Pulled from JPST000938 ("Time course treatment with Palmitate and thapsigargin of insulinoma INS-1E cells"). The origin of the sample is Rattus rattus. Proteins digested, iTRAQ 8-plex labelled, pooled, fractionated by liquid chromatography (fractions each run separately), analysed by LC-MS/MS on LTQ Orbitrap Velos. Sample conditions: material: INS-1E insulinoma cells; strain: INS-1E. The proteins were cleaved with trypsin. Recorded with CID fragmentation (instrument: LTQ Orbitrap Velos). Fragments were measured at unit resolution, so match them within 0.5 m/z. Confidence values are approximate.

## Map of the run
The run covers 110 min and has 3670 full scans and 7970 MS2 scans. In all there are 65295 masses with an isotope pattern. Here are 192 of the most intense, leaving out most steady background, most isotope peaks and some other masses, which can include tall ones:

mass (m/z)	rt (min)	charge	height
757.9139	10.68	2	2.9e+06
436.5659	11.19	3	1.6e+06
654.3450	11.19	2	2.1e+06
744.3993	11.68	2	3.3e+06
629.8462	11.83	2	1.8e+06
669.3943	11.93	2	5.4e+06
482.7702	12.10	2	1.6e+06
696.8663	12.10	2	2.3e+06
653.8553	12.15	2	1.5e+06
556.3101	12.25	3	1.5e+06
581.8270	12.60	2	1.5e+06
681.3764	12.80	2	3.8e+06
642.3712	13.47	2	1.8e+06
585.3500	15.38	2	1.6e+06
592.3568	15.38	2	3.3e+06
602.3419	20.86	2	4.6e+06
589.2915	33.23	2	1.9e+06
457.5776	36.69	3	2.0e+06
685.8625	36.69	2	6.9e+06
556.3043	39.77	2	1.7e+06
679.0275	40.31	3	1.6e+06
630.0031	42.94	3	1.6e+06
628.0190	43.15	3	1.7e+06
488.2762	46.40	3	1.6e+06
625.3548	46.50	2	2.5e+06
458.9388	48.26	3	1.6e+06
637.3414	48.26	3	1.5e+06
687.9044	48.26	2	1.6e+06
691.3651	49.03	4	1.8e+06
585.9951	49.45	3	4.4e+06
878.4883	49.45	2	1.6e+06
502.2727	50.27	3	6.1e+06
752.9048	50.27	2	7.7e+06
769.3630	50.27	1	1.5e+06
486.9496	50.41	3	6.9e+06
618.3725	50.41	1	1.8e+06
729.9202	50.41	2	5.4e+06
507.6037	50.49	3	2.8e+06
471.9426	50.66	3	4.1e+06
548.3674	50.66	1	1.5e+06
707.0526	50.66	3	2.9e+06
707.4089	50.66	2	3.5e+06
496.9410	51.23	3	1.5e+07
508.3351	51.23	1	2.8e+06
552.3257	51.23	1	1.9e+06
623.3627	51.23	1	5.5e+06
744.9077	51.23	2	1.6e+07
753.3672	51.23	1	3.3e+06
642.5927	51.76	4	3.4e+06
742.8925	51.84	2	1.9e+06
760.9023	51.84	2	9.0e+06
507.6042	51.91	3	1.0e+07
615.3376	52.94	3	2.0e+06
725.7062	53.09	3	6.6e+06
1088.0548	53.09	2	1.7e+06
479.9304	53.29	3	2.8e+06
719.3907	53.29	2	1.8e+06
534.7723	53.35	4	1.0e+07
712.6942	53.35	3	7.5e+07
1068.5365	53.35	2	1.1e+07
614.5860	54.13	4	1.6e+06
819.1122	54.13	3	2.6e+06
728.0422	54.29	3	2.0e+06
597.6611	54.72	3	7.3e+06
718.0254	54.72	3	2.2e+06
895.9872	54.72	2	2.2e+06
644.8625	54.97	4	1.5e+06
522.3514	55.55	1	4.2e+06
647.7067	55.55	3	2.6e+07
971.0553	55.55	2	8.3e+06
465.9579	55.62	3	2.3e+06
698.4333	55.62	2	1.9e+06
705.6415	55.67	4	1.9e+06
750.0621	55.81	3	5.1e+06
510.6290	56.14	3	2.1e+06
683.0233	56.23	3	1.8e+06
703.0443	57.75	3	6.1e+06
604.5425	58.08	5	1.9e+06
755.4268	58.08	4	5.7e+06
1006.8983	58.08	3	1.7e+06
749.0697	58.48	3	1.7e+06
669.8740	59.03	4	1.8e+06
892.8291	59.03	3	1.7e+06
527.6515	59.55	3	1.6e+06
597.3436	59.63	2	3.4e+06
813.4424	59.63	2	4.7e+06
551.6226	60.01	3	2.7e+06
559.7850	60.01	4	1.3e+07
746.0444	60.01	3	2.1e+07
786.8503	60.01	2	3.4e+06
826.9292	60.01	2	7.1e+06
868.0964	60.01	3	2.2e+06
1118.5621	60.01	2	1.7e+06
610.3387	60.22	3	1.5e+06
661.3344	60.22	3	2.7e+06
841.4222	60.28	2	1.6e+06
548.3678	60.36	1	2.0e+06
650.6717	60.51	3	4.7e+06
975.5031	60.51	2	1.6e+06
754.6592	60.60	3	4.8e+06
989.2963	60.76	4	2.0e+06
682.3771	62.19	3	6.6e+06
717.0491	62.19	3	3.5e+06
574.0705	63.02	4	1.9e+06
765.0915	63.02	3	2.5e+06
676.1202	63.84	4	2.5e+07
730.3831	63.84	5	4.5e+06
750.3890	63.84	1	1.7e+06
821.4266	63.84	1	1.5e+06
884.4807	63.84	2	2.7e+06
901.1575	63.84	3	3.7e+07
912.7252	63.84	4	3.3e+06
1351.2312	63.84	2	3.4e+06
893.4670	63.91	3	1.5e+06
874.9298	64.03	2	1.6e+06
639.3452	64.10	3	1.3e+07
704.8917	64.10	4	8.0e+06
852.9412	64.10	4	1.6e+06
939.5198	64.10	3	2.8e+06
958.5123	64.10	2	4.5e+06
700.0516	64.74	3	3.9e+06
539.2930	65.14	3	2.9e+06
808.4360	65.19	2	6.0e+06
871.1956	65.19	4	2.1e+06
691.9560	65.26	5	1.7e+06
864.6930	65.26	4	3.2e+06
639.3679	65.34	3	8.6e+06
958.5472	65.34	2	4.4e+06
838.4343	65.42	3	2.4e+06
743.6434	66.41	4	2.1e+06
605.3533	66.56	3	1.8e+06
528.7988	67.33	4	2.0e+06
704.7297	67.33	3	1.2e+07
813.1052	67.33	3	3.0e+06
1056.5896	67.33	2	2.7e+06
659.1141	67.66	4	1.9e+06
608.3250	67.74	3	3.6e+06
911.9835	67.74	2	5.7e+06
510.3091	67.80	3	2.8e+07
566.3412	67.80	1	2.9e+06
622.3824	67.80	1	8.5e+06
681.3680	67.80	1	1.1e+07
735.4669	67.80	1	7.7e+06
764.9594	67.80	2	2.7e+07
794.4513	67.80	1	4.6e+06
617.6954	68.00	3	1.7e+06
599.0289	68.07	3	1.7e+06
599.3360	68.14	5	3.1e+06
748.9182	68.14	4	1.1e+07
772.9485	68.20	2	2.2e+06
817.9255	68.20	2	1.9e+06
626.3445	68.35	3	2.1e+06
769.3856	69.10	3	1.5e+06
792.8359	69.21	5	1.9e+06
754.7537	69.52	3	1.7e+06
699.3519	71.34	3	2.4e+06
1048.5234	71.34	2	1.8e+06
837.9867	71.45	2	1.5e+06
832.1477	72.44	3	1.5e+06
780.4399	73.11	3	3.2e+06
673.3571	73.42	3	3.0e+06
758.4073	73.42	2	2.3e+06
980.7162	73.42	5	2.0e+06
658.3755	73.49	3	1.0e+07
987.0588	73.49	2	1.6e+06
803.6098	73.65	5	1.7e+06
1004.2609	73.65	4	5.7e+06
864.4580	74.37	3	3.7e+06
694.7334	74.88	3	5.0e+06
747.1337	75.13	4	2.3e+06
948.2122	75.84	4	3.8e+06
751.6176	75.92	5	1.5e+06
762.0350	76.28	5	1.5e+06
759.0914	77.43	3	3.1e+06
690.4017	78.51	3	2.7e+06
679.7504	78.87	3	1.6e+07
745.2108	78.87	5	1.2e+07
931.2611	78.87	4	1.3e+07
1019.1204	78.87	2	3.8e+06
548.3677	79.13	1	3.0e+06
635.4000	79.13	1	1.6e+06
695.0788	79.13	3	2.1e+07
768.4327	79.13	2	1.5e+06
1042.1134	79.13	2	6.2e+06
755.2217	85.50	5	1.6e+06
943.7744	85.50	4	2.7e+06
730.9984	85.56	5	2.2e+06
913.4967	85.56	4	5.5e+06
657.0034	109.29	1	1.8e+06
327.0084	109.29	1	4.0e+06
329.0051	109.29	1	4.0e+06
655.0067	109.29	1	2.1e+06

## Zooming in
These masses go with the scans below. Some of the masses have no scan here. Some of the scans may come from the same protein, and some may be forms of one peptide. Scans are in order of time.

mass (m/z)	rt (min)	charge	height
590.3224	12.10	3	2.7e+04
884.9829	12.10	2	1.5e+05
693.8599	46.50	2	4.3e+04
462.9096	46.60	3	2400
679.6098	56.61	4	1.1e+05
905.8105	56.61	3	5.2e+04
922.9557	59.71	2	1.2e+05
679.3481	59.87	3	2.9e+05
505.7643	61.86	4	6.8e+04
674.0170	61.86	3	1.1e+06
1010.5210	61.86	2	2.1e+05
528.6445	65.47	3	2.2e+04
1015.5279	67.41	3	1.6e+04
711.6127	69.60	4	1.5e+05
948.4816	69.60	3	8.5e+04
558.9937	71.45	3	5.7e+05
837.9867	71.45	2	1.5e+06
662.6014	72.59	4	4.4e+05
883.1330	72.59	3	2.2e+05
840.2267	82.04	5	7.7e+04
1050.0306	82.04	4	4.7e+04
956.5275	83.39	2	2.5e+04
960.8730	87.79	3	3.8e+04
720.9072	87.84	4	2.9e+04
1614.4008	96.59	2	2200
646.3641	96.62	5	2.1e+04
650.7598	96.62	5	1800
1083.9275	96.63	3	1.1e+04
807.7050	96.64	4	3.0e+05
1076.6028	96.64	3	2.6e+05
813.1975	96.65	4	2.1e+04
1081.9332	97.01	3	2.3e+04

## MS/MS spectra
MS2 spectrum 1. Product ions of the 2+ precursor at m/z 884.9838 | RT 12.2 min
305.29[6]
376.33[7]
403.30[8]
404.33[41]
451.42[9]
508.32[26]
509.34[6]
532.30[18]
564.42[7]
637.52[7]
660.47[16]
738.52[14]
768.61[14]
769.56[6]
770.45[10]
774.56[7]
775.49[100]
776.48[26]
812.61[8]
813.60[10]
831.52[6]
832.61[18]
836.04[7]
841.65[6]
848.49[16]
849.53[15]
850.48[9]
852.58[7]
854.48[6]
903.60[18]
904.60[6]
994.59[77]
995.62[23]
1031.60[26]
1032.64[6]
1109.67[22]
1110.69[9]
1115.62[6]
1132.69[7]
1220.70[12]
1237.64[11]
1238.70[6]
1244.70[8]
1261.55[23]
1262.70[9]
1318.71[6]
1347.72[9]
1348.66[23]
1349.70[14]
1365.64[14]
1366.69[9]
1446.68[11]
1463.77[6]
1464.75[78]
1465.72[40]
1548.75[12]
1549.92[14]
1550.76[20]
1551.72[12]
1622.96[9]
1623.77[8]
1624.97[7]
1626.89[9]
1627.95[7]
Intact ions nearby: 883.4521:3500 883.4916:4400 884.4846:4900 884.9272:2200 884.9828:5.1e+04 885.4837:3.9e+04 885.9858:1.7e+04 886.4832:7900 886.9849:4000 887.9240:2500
Best hit: [iTRAQ8plex]-VQQDGAQTEGK[iTRAQ8plex] [0.99]
Identified fragments:
- 451.42: y1 +K[iTRAQ8plex]
- 508.32: y2 +G
- 637.52: y3 +E
- 738.52: y4 +T
- 994.59: y7 +GAQ
- 1109.67: y8 +D
- 1237.64: y9 +Q
- 1365.64: y10 +Q
- 404.33: b1 +[iTRAQ8plex]-V
- 532.30: b2 +Q
- 660.47: b3 +Q
- 775.49: b4 +D
- 832.61: b5 +G
- 903.60: b6 +A
- 1031.60: b7 +Q
- 1132.69: b8 +T
- 1261.55: b9 +E
- 1318.71: b10 +G
- 848.49: y5-H2O
- 1220.70: y9-NH3
- 1347.72: y10-H2O
- 1348.66: y10-NH3
- 1115.62: b8-NH3
- 1244.70: b9-NH3
- 376.33: a1
- 509.34: y2 iso1
- 776.48: b4 iso1
- 904.60: b6 iso1
- 995.62: y7 iso1
- 1032.64: b7 iso1
- 1110.69: y8 iso1
- 1238.70: y9 iso1
- 1262.70: b9 iso1
- 1349.70: y10-NH3 iso1
- 1366.69: y10 iso1

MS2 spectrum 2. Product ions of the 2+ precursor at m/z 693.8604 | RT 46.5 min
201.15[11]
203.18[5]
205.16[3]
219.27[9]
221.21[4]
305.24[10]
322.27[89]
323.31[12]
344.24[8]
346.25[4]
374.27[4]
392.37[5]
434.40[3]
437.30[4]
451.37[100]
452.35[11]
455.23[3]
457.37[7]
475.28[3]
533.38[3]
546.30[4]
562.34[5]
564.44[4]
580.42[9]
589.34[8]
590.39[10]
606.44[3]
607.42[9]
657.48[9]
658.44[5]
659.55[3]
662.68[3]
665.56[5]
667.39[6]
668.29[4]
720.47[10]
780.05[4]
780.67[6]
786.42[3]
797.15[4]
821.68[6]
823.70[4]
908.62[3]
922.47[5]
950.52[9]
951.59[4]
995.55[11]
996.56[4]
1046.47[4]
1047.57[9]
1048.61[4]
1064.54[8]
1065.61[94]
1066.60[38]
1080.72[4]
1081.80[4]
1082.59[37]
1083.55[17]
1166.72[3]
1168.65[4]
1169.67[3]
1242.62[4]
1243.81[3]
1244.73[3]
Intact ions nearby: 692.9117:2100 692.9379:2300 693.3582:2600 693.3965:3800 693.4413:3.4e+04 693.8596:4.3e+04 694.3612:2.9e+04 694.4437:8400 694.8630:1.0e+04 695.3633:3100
Best hit: [iTRAQ8plex]-SSQITEDFR [0.99]
Identified fragments:
- 322.27: y2 +FR
- 437.30: y3 +D
- 667.39: y5 +TE
- 908.62: y7 +QI
- 995.55: y8 +S
- 392.37: b1 +[iTRAQ8plex]-S
- 607.42: b3 +SQ
- 720.47: b4 +I
- 821.68: b5 +T
- 950.52: b6 +E
- 1065.61: b7 +D
- 305.24: y2-NH3
- 589.34: b3-H2O
- 590.39: b3-NH3
- 1047.57: b7-H2O
- 451.37: a2
- 951.59: b6 iso1
- 996.56: y8 iso1
- 1066.60: b7 iso1

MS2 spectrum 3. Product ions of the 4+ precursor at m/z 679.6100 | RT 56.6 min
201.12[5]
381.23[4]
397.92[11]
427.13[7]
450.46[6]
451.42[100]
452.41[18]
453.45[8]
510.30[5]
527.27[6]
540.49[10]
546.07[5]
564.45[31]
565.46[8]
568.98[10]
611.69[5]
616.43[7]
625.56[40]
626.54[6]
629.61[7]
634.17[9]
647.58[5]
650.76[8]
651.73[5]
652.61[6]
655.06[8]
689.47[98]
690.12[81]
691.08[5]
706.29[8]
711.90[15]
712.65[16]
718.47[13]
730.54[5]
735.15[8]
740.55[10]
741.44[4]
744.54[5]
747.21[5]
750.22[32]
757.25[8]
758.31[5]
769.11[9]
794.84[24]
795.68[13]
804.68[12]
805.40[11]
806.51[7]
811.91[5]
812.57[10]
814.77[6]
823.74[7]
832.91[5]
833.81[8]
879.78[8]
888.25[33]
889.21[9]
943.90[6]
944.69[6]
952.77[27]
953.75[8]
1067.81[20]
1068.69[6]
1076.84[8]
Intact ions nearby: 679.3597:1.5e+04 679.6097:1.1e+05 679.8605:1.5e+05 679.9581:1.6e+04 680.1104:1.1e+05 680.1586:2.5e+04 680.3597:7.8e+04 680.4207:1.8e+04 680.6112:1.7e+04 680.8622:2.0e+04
Best hit: [iTRAQ8plex]-DRFEVQGLQPNGEEM[Oxidation]TLK[iTRAQ8plex] [0.99]
Identified fragments:
- 451.42: y1 +K[iTRAQ8plex]
- 564.45: y2 +L
- 812.57: y4 +M[Oxidation]T
- 540.49: b6++
- 568.98: b7++ +G
- 625.56: b8++ +L
- 689.47: b9++ +Q
- 794.84: b11++ +PN
- 823.74: b12++ +G
- 888.25: b13++ +E
- 952.77: b14++ +E
- 1076.84: b16++ +M[Oxidation]T
- 647.58: y3-H2O
- 1067.81: b16-H2O++
- 452.41: y1 iso1
- 565.46: y2 iso1

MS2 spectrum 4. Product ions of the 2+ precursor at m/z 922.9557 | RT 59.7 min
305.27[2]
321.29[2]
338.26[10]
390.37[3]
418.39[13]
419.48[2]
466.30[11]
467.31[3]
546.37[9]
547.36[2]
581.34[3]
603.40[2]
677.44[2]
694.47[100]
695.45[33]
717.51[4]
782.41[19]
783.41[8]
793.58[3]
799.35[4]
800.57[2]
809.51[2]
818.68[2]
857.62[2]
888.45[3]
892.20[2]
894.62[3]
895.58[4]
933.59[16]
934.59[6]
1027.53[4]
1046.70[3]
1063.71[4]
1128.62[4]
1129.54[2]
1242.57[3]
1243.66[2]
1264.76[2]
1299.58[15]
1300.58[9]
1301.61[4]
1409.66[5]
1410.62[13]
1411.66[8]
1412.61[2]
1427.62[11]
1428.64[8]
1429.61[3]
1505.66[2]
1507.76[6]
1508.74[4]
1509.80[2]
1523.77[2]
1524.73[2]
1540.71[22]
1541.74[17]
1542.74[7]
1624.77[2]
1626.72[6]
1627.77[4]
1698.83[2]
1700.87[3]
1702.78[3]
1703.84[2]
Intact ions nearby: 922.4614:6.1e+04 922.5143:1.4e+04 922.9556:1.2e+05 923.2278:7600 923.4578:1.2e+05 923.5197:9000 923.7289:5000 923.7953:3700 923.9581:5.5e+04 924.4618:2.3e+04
Best hit: [iTRAQ8plex]-LQGNTDLW[Dioxidation]NEYR [0.90]
Identified fragments:
- 338.26: y2 +YR
- 467.31: y3 +E
- 581.34: y4 +N
- 799.35: y5 +W[Dioxidation]
- 1027.53: y7 +DL
- 1128.62: y8 +T
- 1242.57: y9 +N
- 1299.58: y10 +G
- 1427.62: y11 +Q
- 418.39: b1 +[iTRAQ8plex]-L
- 546.37: b2 +Q
- 603.40: b3 +G
- 717.51: b4 +N
- 818.68: b5 +T
- 933.59: b6 +D
- 1046.70: b7 +L
- 1264.76: b8 +W[Dioxidation]
- 1507.76: b10 +NE
- 321.29: y2-NH3
- 782.41: y5-NH3
- 894.62: y6-H2O
- 1409.66: y11-H2O
- 1410.62: y11-NH3
- 390.37: a1
- 419.48: b1 iso1
- 547.36: b2 iso1
- 783.41: y5-NH3 iso1
- 934.59: b6 iso1
- 1129.54: y8 iso1
- 1243.66: y9 iso1
- 1300.58: y10 iso1
- 1411.66: y11-NH3 iso1
- 1428.64: y11 iso1
- 1508.74: b10 iso1

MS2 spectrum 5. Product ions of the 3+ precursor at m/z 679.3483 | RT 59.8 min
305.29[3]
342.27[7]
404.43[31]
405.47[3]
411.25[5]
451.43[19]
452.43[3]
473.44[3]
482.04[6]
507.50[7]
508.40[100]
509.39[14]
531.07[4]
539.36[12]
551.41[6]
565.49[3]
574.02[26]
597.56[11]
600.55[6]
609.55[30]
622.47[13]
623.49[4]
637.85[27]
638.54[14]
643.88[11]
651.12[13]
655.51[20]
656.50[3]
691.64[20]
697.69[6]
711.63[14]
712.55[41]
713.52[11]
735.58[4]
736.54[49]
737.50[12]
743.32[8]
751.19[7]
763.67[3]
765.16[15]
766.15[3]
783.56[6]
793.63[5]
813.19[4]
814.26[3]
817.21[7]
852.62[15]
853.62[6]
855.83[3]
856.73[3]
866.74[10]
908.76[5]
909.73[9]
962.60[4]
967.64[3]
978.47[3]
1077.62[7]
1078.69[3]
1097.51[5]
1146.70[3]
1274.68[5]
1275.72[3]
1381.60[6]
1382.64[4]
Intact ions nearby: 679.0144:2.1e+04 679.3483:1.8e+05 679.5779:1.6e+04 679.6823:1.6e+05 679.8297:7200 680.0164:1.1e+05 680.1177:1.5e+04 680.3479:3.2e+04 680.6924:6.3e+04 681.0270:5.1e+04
Best hit: [iTRAQ8plex]-VFANP[Oxidation]EDC[Carbamidomethyl]AGFGK[iTRAQ8plex] [0.50]; else another sequence or form [0.50]
Identified fragments:
- 451.43: y1 +K[iTRAQ8plex]
- 508.40: y2 +G
- 655.51: y3 +F
- 712.55: y4 +G
- 783.56: y5 +A
- 651.12: y9++
- 817.21: y12++ +FAN
- 404.43: b1 +[iTRAQ8plex]-V
- 551.41: b2 +F
- 622.47: b3 +A
- 736.54: b4 +N
- 978.47: b6 +P[Oxidation]E
- 1381.60: b10
- 691.64: b10++
- 765.16: b11++ +F
- 793.63: b12++ +G
- 638.54: y3-NH3
- 405.47: b1 iso1
- 452.43: y1 iso1
- 509.39: y2 iso1
- 623.49: b3 iso1
- 656.50: y3 iso1
- 713.52: y4 iso1
- 737.50: b4 iso1
- 1382.64: b10 iso1

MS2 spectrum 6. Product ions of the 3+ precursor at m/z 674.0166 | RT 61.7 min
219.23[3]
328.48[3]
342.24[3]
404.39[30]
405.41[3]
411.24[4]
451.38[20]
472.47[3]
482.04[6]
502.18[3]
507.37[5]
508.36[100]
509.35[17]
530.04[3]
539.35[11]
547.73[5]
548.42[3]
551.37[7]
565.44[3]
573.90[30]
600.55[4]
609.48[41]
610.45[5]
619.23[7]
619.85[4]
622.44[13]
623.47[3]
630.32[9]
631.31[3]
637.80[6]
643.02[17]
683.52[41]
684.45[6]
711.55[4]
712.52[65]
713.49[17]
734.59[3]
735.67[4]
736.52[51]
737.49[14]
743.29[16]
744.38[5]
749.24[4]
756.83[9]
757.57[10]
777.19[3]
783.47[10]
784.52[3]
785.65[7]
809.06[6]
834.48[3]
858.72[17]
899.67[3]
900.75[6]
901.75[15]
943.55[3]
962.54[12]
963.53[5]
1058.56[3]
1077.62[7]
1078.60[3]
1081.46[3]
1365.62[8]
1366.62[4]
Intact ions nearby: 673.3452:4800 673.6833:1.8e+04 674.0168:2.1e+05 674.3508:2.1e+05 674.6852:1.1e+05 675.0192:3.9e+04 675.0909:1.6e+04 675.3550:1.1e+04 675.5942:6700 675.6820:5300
Best hit: [iTRAQ8plex]-VFANPEDC[Carbamidomethyl]AGFGK[iTRAQ8plex] [0.99]
Identified fragments:
- 451.38: y1 +K[iTRAQ8plex]
- 508.36: y2 +G
- 712.52: y4 +GF
- 783.47: y5 +A
- 943.55: y6 +C[Carbamidomethyl]
- 472.47: y6++
- 1058.56: y7 +D
- 530.04: y7++
- 643.02: y9++ +PE
- 809.06: y12++ +FAN
- 404.39: b1 +[iTRAQ8plex]-V
- 551.37: b2 +F
- 622.44: b3 +A
- 736.52: b4 +N
- 962.54: b6 +PE
- 482.04: b6++
- 1077.62: b7 +D
- 539.35: b7++
- 1365.62: b10 +C[Carbamidomethyl]AG
- 683.52: b10++
- 756.83: b11++ +F
- 785.65: b12++ +G
- 405.41: b1 iso1
- 509.35: y2 iso1
- 623.47: b3 iso1
- 713.49: y4 iso1
- 737.49: b4 iso1
- 784.52: y5 iso1
- 963.53: b6 iso1
- 1078.60: b7 iso1
- 1366.62: b10 iso1

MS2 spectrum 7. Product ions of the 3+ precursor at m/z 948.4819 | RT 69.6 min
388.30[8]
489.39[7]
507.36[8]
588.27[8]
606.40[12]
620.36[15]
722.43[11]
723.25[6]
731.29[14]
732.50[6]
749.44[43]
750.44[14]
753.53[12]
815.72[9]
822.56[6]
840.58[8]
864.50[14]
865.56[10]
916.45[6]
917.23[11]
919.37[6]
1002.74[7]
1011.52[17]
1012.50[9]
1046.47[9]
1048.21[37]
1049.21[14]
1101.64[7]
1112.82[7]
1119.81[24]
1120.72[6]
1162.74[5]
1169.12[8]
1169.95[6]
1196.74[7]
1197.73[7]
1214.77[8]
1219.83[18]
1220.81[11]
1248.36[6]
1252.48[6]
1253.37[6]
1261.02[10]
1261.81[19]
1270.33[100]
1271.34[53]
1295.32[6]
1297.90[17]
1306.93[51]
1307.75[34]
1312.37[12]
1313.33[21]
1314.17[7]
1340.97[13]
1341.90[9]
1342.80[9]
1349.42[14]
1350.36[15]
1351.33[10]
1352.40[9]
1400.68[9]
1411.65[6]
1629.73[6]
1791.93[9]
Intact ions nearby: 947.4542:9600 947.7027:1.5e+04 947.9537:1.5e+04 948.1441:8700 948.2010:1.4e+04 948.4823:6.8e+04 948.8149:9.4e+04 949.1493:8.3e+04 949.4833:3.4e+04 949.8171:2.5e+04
Best hit: [iTRAQ8plex]-TTVFSC[Carbamidomethyl]TLGEK[iTRAQ8plex]FDETTADGR [0.99]
Identified fragments:
- 620.36: y6
- 749.44: y7 +E
- 864.50: y8 +D
- 1011.52: y9 +F
- 722.43: y10++ +K[iTRAQ8plex]
- 1629.73: y12 +GE
- 815.72: y12++
- 1002.74: y15++ +C[Carbamidomethyl]TL
- 1046.47: y16++ +S
- 1119.81: y17++ +F
- 1169.12: y18++ +V
- 1219.83: y19++ +T
- 507.36: b2 +[iTRAQ8plex]-TT
- 606.40: b3 +V
- 753.53: b4 +F
- 840.58: b5 +S
- 1101.64: b7 +C[Carbamidomethyl]T
- 1214.77: b8 +L
- 1400.68: b10 +GE
- 917.23: b11++ +K[iTRAQ8plex]
- 1048.21: b13++ +FD
- 1112.82: b14++ +E
- 1306.93: b18++
- 489.39: b2-H2O
- 822.56: b5-H2O
- 1196.74: b8-H2O
- 1297.90: b18-H2O++
- 750.44: y7 iso1
- 865.56: y8 iso1
- 1012.50: y9 iso1

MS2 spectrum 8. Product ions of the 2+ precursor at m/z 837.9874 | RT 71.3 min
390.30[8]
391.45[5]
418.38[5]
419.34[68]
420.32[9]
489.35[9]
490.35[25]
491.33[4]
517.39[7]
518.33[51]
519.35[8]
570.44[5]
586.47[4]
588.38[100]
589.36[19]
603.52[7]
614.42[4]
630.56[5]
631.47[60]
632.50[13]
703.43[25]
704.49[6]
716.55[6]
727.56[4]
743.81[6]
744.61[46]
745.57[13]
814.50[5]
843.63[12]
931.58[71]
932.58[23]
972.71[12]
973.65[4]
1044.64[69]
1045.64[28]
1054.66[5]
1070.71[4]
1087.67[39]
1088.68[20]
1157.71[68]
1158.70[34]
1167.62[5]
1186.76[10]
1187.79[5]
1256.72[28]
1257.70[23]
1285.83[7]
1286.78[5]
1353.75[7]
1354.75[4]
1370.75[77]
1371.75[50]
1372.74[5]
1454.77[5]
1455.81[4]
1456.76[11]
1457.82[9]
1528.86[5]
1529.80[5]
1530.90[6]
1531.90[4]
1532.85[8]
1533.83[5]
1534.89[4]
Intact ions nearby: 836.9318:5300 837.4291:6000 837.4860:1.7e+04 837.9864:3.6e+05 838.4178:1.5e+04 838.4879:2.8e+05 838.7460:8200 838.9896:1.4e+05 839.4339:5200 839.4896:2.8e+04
Best hit: [iTRAQ8plex]-NVLIVEDVVGTGR [0.99]
Identified fragments:
- 390.30: y4
- 489.35: y5 +V
- 588.38: y6 +V
- 703.43: y7 +D
- 931.58: y9 +VE
- 1044.64: y10 +I
- 1157.71: y11 +L
- 1256.72: y12 +V
- 419.34: b1 +[iTRAQ8plex]-N
- 518.33: b2 +V
- 631.47: b3 +L
- 744.61: b4 +I
- 843.63: b5 +V
- 972.71: b6 +E
- 1087.67: b7 +D
- 1186.76: b8 +V
- 1285.83: b9 +V
- 570.44: y6-H2O
- 814.50: y8-H2O
- 614.42: b3-NH3
- 727.56: b4-NH3
- 1070.71: b7-NH3
- 490.35: a2
- 603.52: a3
- 716.55: a4
- 420.32: b1 iso1
- 519.35: b2 iso1
- 589.36: y6 iso1
- 632.50: b3 iso1
- 704.49: y7 iso1
- 745.57: b4 iso1
- 932.58: y9 iso1
- 973.65: b6 iso1
- 1045.64: y10 iso1
- 1088.68: b7 iso1
- 1158.70: y11 iso1
- 1187.79: b8 iso1
- 1257.70: y12 iso1
- 1286.78: b9 iso1

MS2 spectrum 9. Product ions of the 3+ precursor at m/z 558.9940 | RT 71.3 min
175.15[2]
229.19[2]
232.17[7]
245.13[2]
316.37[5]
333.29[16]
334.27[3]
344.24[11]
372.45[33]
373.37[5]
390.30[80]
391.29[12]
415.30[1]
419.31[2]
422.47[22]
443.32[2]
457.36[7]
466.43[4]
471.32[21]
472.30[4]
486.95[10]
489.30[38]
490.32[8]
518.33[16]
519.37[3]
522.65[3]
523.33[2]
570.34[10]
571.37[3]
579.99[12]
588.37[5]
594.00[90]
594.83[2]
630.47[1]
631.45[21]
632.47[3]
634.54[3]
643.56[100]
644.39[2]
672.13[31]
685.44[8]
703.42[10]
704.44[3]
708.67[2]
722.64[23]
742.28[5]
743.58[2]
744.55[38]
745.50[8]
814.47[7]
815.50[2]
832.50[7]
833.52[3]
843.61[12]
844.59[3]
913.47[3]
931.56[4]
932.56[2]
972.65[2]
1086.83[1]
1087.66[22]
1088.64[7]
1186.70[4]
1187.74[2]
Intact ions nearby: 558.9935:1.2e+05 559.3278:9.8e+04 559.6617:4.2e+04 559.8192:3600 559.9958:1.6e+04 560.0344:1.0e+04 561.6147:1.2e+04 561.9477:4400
Same neutral mass as scan 8, in a different charge state and at about the same time. Shared peaks include scan 8's b6, b7, b8, y4, y5, y6, y7 and y9.
Best hit: [iTRAQ8plex]-NVLIVEDVVGTGR [0.99]
Identified fragments:
- 175.15: y1 +R
- 232.17: y2 +G
- 333.29: y3 +T
- 390.30: y4 +G
- 489.30: y5 +V
- 588.37: y6 +V
- 703.42: y7 +D
- 832.50: y8 +E
- 931.56: y9 +V
- 466.43: y9++
- 419.31: b1 +[iTRAQ8plex]-N
- 518.33: b2 +V
- 631.45: b3 +L
- 744.55: b4 +I
- 843.61: b5 +V
- 422.47: b5++
- 972.65: b6 +E
- 486.95: b6++
- 1087.66: b7 +D
- 1186.70: b8 +V
- 594.00: b8++
- 643.56: b9++ +V
- 672.13: b10++ +G
- 722.64: b11++ +T
- 471.32: y5-H2O
- 685.44: y7-H2O
- 814.47: y8-H2O
- 913.47: y9-H2O
- 457.36: y9-H2O++
- 634.54: b9-H2O++
- 570.34: y6-H2O or y11-H2O++
- 519.37: b2 iso1
- 632.47: b3 iso1
- 704.44: y7 iso1
- 745.50: b4 iso1
- 815.50: y8-H2O iso1
- 833.52: y8 iso1
- 844.59: b5 iso1
- 932.56: y9 iso1
- 1088.64: b7 iso1
- 1187.74: b8 iso1

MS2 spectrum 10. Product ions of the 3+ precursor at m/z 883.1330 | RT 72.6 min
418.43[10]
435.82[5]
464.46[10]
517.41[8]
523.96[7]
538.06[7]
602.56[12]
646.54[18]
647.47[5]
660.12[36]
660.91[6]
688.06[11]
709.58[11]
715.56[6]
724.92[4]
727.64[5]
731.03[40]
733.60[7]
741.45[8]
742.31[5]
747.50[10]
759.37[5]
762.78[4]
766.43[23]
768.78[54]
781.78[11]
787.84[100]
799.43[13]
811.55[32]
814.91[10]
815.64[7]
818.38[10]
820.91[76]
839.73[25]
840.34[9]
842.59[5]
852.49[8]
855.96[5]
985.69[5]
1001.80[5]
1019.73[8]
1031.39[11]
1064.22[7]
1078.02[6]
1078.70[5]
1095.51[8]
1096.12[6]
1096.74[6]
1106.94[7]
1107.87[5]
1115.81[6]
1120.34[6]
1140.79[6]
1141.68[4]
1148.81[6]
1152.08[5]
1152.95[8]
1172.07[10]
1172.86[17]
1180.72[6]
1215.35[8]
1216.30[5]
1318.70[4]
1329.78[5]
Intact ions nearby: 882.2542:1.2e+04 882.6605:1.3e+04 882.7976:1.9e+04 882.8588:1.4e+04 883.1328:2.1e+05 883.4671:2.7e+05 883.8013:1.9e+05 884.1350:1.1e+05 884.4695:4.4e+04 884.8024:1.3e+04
Best hit: [iTRAQ8plex]-LVESHGFEDYM[Oxidation]K[iTRAQ8plex]ELGVGL [0.99]
Identified fragments:
- 1019.73: y7
- 1329.78: y9 +YM[Oxidation]
- 1115.81: y17++
- 418.43: b1 +[iTRAQ8plex]-L
- 517.41: b2 +V
- 646.54: b3 +E
- 733.60: b4 +S
- 435.82: b5++ +H
- 464.46: b6++ +G
- 538.06: b7++ +F
- 602.56: b8++ +E
- 1318.70: b9 +D
- 660.12: b9++
- 741.45: b10++ +Y
- 1031.39: b12++ +M[Oxidation]K[iTRAQ8plex]
- 688.06: b12+++
- 731.03: b13+++ +E
- 768.78: b14+++ +L
- 1180.72: b15++ +G
- 820.91: b16+++ +V
- 839.73: b17+++ +G
- 1148.81: y8-H2O
- 715.56: b4-H2O
- 787.84: y11++ or b15+++
- 1172.07: b15-H2O++ or b15-NH3++
- 647.47: b3 iso1

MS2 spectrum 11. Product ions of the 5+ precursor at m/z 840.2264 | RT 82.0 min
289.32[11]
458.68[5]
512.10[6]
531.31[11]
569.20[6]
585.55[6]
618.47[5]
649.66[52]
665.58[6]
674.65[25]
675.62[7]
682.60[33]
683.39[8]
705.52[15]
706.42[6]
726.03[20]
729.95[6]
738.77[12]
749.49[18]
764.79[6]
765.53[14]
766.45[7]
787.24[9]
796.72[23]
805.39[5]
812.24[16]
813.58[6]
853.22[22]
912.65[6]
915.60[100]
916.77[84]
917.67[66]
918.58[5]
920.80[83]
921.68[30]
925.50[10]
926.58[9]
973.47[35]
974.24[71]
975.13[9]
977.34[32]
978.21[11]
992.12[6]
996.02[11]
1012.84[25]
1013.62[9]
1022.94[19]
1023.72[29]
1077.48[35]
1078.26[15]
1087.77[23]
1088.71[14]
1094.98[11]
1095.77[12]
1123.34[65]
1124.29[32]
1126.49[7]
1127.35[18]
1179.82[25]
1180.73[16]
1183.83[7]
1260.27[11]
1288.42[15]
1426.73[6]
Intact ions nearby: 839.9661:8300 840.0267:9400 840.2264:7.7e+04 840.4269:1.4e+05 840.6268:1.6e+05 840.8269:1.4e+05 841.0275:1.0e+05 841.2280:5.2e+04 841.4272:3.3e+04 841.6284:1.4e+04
Best hit: [iTRAQ8plex]-RGEDLFM[Oxidation]C[Carbamidomethyl]M[Oxidation]DIQLVEALC[Carbamidomethyl]GFQK[iTRAQ8plex]PISTLDNR [0.99]
Identified fragments:
- 289.32: y2 +NR
- 618.47: y5 +TLD
- 705.52: y6 +S
- 915.60: y8 +PI
- 674.65: y9++ +K[iTRAQ8plex]
- 812.24: y11++ +FQ
- 920.80: y13++ +C[Carbamidomethyl]G
- 977.34: y14++ +L
- 1012.84: y15++ +A
- 1077.48: y16++ +E
- 1126.49: y17++ +V
- 512.10: b6++
- 585.55: b7++ +M[Oxidation]
- 796.72: b10++ +C[Carbamidomethyl]M[Oxidation]D
- 853.22: b11++ +I
- 973.47: b13++ +QL
- 1022.94: b14++ +V
- 1087.77: b15++ +E
- 1123.34: b16++ +A
- 1179.82: b17++ +L
- 1288.42: b19++ +C[Carbamidomethyl]G
- 1094.98: b22+++ +FQK[iTRAQ8plex]
- 738.77: b9++ or y10++
- 706.42: y6 iso1

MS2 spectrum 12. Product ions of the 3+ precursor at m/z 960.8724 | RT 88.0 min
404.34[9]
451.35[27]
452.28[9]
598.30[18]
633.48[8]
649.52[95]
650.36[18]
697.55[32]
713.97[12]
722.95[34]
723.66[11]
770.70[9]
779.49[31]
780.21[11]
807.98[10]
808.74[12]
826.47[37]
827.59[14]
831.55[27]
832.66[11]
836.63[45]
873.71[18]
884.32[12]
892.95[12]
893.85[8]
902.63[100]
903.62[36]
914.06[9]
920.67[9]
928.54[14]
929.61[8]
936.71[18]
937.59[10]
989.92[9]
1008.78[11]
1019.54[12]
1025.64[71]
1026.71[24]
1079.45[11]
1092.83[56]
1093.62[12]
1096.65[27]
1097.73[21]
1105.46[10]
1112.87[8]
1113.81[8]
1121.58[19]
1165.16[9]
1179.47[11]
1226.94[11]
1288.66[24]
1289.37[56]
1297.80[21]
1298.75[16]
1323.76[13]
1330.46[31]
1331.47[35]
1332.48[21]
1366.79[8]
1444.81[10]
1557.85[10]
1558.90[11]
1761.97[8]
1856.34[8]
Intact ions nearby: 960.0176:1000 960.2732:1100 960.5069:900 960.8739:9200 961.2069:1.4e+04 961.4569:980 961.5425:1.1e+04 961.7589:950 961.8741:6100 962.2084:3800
Best hit: [iTRAQ8plex]-VAAGDLAPINAFIGGLAAQEVM[Oxidation]K[iTRAQ8plex] [0.99]
Identified fragments:
- 451.35: y1 +K[iTRAQ8plex]
- 598.30: y2 +M[Oxidation]
- 697.55: y3 +V
- 826.47: y4 +E
- 1025.64: y6 +AQ
- 1096.65: y7 +A
- 1323.76: y10 +GGL
- 989.92: y16++
- 404.34: b1 +[iTRAQ8plex]-V
- 831.55: b6
- 902.63: b7 +A
- 1297.80: b11
- 649.52: b11++
- 1444.81: b12 +F
- 722.95: b12++
- 1557.85: b13 +I
- 779.49: b13++
- 807.98: b14++ +G
- 836.63: b15++ +G
- 892.95: b16++ +L
- 928.54: b17++ +A
- 1092.83: b20++ +AQE
- 713.97: b12-H2O++
- 770.70: b13-H2O++
- 452.28: y1 iso1
- 827.59: y4 iso1
- 832.66: b6 iso1
- 903.62: b7 iso1
- 1026.71: y6 iso1
- 1097.73: y7 iso1
- 1298.75: b11 iso1
- 1558.90: b13 iso1

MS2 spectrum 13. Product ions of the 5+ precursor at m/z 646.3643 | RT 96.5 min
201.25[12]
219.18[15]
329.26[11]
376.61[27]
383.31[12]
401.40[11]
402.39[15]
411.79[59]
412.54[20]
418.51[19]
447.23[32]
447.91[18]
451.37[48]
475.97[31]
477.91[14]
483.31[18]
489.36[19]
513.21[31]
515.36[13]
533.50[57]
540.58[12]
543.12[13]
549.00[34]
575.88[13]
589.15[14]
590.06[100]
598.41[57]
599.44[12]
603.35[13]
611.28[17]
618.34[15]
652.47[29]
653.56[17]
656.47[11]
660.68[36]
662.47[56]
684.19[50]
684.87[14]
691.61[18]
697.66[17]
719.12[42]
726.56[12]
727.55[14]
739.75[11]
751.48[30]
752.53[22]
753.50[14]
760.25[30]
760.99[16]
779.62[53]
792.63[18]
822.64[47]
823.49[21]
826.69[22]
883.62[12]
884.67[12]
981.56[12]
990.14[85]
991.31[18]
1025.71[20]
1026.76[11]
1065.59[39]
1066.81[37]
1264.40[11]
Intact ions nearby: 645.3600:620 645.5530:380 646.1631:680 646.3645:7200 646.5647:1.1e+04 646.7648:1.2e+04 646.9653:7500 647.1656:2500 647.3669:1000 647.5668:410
Compared with scan 12, this peptide measures about 347.19 Da heavier. The peaks in common include that scan's y1, y2 and y16++. Moved by the same mass: that scan's b1 to 751.48 (b4 here).
Best hit: [iTRAQ8plex]-LAYVAAGDLAPINAFIGGLAAQEVM[Oxidation]K[iTRAQ8plex] [0.99]
Identified fragments:
- 451.37: y1 +K[iTRAQ8plex]
- 598.41: y2 +M[Oxidation]
- 477.91: y5++ +QEV
- 549.00: y7++ +AA
- 662.47: y10++ +GGL
- 719.12: y11++ +I
- 792.63: y12++ +F
- 990.14: y16++
- 489.36: b2 +[iTRAQ8plex]-LA
- 652.47: b3 +Y
- 751.48: b4 +V
- 822.64: b5 +A
- 475.97: b7++ +AG
- 1065.59: b8 +D
- 533.50: b8++
- 590.06: b9++ +L
- 1025.71: y17++ or y6
- 599.44: y2 iso1
- 823.49: b5 iso1

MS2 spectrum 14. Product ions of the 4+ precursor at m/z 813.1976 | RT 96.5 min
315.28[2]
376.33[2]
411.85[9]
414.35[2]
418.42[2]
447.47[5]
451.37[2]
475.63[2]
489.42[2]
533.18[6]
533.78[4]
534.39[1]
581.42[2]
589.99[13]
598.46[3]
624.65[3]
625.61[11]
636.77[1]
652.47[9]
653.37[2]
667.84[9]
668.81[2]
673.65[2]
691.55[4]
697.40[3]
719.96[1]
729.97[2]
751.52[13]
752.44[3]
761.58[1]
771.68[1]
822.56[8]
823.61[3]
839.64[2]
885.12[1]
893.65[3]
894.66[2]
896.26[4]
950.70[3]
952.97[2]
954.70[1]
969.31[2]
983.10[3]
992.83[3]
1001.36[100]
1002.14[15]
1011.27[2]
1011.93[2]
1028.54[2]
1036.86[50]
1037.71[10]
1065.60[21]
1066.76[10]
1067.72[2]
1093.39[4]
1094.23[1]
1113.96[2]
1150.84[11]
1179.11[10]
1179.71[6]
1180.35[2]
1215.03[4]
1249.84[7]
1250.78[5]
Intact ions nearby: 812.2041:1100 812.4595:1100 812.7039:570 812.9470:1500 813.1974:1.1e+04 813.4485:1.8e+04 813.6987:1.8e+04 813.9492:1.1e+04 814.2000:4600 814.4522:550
Compared with scan 13, the neutral mass is about 21.98 Da heavier. The peaks in common include scan 13's b2, b3, b4, b5, b8, b9++, y1 and y2.
Best hit: [iTRAQ8plex]-LAYVAAGDLAPINAFIGGLAAQEVM[Oxidation]K[iTRAQ8plex], carrying a sodium ion in place of a proton (+21.982 Da) at an undetermined site [0.90]
Identified fragments:
- 451.37: y1 +K[iTRAQ8plex]
- 598.46: y2 +M[Oxidation]
- 697.40: y3 +V
- 896.26: y14++
- 1036.86: y17++ +API
- 1150.84: y19++ +DL
- 1179.11: y20++ +G
- 418.42: b1 +[iTRAQ8plex]-L
- 489.42: b2 +A
- 652.47: b3 +Y
- 751.52: b4 +V
- 822.56: b5 +A
- 411.85: b5++
- 893.65: b6 +A
- 950.70: b7 +G
- 1065.60: b8 +D
- 589.99: b9++ +L
- 1249.84: b10 +A
- 625.61: b10++
- 1001.36: y16++ or b18-H2O++
- 653.37: b3 iso1
- 752.44: b4 iso1
- 823.61: b5 iso1
- 894.66: b6 iso1
- 1250.78: b10 iso1

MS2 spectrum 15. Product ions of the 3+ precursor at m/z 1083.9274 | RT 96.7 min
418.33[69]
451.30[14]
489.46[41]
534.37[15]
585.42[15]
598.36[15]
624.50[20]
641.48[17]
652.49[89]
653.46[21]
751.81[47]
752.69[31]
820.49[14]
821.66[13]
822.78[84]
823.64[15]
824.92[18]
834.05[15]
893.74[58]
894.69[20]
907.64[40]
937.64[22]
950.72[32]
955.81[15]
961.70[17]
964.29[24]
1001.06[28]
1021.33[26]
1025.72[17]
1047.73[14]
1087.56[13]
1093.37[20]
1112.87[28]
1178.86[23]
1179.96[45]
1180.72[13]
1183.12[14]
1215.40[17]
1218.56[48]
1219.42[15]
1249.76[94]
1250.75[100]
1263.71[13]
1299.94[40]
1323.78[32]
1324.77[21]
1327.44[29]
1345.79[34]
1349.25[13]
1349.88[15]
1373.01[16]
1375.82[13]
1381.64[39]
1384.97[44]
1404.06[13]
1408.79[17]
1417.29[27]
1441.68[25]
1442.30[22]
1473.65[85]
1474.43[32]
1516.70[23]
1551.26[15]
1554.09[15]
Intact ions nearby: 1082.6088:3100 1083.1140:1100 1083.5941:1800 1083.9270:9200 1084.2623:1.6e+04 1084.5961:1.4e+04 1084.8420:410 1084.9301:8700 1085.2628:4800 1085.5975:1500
Best hit: [iTRAQ8plex]-LAYVAAGDLAPINAFIGGLAAQEVM[Oxidation]K[iTRAQ8plex] + a sodium ion in place of a proton (+21.982 Da) (site open) [0.40]; else another sequence or form [0.60]
Identified fragments:
- 451.30: y1 +K[iTRAQ8plex]
- 598.36: y2 +M[Oxidation]
- 1323.78: y10
- 1299.94: y23++
- 1381.64: y24++ +Y
- 418.33: b1 +[iTRAQ8plex]-L
- 489.46: b2 +A
- 652.49: b3 +Y
- 751.81: b4 +V
- 822.78: b5 +A
- 893.74: b6 +A
- 950.72: b7 +G
- 1087.56: b8 +D[Cation:Na]
- 834.05: b14++
- 907.64: b15++ +F
- 964.29: b16++ +I
- 1021.33: b18++ +GG
- 937.64: y5-NH3
- 624.50: a3
- 1025.72: y6 or y17++
- 653.46: b3 iso1
- 823.64: b5 iso1
- 894.69: b6 iso1
- 1324.77: y10 iso1

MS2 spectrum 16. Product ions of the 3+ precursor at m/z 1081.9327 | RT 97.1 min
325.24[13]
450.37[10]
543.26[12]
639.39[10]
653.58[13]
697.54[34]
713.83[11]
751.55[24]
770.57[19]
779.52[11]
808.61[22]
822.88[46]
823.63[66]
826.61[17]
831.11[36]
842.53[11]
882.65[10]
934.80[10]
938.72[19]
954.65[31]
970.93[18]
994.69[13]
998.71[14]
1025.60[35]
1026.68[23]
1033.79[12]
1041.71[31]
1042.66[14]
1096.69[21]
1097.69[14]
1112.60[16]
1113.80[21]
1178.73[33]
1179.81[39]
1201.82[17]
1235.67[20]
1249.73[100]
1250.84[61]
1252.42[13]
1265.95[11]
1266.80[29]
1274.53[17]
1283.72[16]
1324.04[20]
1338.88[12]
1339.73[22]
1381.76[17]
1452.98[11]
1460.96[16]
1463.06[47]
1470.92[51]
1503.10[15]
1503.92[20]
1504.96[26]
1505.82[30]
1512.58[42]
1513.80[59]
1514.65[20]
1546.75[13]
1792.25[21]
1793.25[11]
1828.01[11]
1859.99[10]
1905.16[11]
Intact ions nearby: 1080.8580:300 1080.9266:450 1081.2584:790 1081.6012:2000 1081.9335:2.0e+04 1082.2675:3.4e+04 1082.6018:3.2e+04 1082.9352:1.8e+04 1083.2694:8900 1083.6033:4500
Best hit: [iTRAQ8plex]-LAYVAAGDLAPINAFIGGLAAQEVM[Dioxidation]K[iTRAQ8plex] [0.40]; else another sequence or form [0.60]
Identified fragments:
- 842.53: y4
- 1041.71: y6 +AQ
- 1112.60: y7 +A
- 1339.73: y10 +GGL
- 1452.98: y11 +I
- 1033.79: y17++
- 751.55: b4
- 1178.73: b9
- 1249.73: b10 +A
- 1792.25: b15
- 1905.16: b16 +I
- 1201.82: b22++
- 822.88: b14++ or b5
- 1042.66: y6 iso1
- 1250.84: b10 iso1
- 1793.25: b15 iso1

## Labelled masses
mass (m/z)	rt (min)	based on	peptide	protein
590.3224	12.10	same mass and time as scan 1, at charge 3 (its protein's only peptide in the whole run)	[iTRAQ8plex]-VQQDGAQTEGK[iTRAQ8plex]	Zfp37 (rests on one peptide)
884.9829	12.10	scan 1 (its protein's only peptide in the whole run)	[iTRAQ8plex]-VQQDGAQTEGK[iTRAQ8plex]	Zfp37 (rests on one peptide)
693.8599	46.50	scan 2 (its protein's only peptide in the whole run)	[iTRAQ8plex]-SSQITEDFR	Fads2 (rests on one peptide)
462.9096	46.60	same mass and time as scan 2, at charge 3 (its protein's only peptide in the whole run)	[iTRAQ8plex]-SSQITEDFR	Fads2 (rests on one peptide)
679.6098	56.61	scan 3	[iTRAQ8plex]-DRFEVQGLQPNGEEM[Oxidation]TLK[iTRAQ8plex]	Uba1
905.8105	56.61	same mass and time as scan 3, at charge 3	[iTRAQ8plex]-DRFEVQGLQPNGEEM[Oxidation]TLK[iTRAQ8plex]	Uba1
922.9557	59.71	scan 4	[iTRAQ8plex]-LQGNTDLW[Dioxidation]NEYR	Epm2aip1
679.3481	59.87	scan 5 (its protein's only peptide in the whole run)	[iTRAQ8plex]-VFANP[Oxidation]EDC[Carbamidomethyl]AGFGK[iTRAQ8plex] (uncertain)	Mgst1, if the peptide is right (rests on one peptide)
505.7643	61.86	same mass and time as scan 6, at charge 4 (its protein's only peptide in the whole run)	[iTRAQ8plex]-VFANPEDC[Carbamidomethyl]AGFGK[iTRAQ8plex]	Mgst1 (rests on one peptide)
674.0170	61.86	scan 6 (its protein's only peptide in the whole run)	[iTRAQ8plex]-VFANPEDC[Carbamidomethyl]AGFGK[iTRAQ8plex]	Mgst1 (rests on one peptide)
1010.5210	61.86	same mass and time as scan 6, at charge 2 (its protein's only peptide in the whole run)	[iTRAQ8plex]-VFANPEDC[Carbamidomethyl]AGFGK[iTRAQ8plex]	Mgst1 (rests on one peptide)
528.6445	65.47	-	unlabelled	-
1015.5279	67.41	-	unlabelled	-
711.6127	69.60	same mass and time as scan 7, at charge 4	[iTRAQ8plex]-TTVFSC[Carbamidomethyl]TLGEK[iTRAQ8plex]FDETTADGR	Fabp5
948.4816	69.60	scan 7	[iTRAQ8plex]-TTVFSC[Carbamidomethyl]TLGEK[iTRAQ8plex]FDETTADGR	Fabp5
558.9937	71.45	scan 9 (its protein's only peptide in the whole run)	[iTRAQ8plex]-NVLIVEDVVGTGR	Prtfdc1 (rests on one peptide)
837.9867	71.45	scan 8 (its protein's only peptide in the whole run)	[iTRAQ8plex]-NVLIVEDVVGTGR	Prtfdc1 (rests on one peptide)
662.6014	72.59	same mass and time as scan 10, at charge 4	[iTRAQ8plex]-LVESHGFEDYM[Oxidation]K[iTRAQ8plex]ELGVGL	Fabp5
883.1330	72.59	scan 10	[iTRAQ8plex]-LVESHGFEDYM[Oxidation]K[iTRAQ8plex]ELGVGL	Fabp5
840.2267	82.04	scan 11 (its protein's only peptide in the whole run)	[iTRAQ8plex]-RGEDLFM[Oxidation]C[Carbamidomethyl]M[Oxidation]DIQLVEALC[Carbamidomethyl]GFQK[iTRAQ8plex]PISTLDNR	Dnaja1 (rests on one peptide)
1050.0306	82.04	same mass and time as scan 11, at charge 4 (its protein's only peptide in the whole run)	[iTRAQ8plex]-RGEDLFM[Oxidation]C[Carbamidomethyl]M[Oxidation]DIQLVEALC[Carbamidomethyl]GFQK[iTRAQ8plex]PISTLDNR	Dnaja1 (rests on one peptide)
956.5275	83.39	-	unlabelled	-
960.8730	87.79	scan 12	[iTRAQ8plex]-VAAGDLAPINAFIGGLAAQEVM[Oxidation]K[iTRAQ8plex]	Uba1
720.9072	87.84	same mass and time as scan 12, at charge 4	[iTRAQ8plex]-VAAGDLAPINAFIGGLAAQEVM[Oxidation]K[iTRAQ8plex]	Uba1
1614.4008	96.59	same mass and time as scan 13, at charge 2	[iTRAQ8plex]-LAYVAAGDLAPINAFIGGLAAQEVM[Oxidation]K[iTRAQ8plex]	Uba1
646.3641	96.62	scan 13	[iTRAQ8plex]-LAYVAAGDLAPINAFIGGLAAQEVM[Oxidation]K[iTRAQ8plex]	Uba1
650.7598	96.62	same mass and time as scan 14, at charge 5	[iTRAQ8plex]-LAYVAAGDLAPINAFIGGLAAQEVM[Oxidation]K[iTRAQ8plex] with a sodium ion in place of a proton (+21.982 Da) (unlocalised)	Uba1
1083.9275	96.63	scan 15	[iTRAQ8plex]-LAYVAAGDLAPINAFIGGLAAQEVM[Oxidation]K[iTRAQ8plex] + a sodium ion in place of a proton (+21.982 Da) (site open) (only a guess)	Uba1, if the peptide is right
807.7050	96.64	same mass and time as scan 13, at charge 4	[iTRAQ8plex]-LAYVAAGDLAPINAFIGGLAAQEVM[Oxidation]K[iTRAQ8plex]	Uba1
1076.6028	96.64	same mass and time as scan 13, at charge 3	[iTRAQ8plex]-LAYVAAGDLAPINAFIGGLAAQEVM[Oxidation]K[iTRAQ8plex]	Uba1
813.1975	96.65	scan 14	[iTRAQ8plex]-LAYVAAGDLAPINAFIGGLAAQEVM[Oxidation]K[iTRAQ8plex] + a sodium ion in place of a proton (+21.982 Da) (site open)	Uba1
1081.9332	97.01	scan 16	[iTRAQ8plex]-LAYVAAGDLAPINAFIGGLAAQEVM[Dioxidation]K[iTRAQ8plex] (only a guess)	Uba1, if the peptide is right

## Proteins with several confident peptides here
- Scans 3, 12, 13 and 14: 3 peptides of Ubiquitin-like modifier-activating enzyme 1 (Uba1, Q5U300, Rattus norvegicus). These scans cover residues 386-411 and 956-973 of its 1058 residues. Scans 15 and 16 may belong here too.
- Scans 7 and 10: 2 peptides of Fatty acid-binding protein 5 (Fabp5, P55053, Rattus norvegicus). These scans cover residues 13-30 and 62-81 of its 135 residues.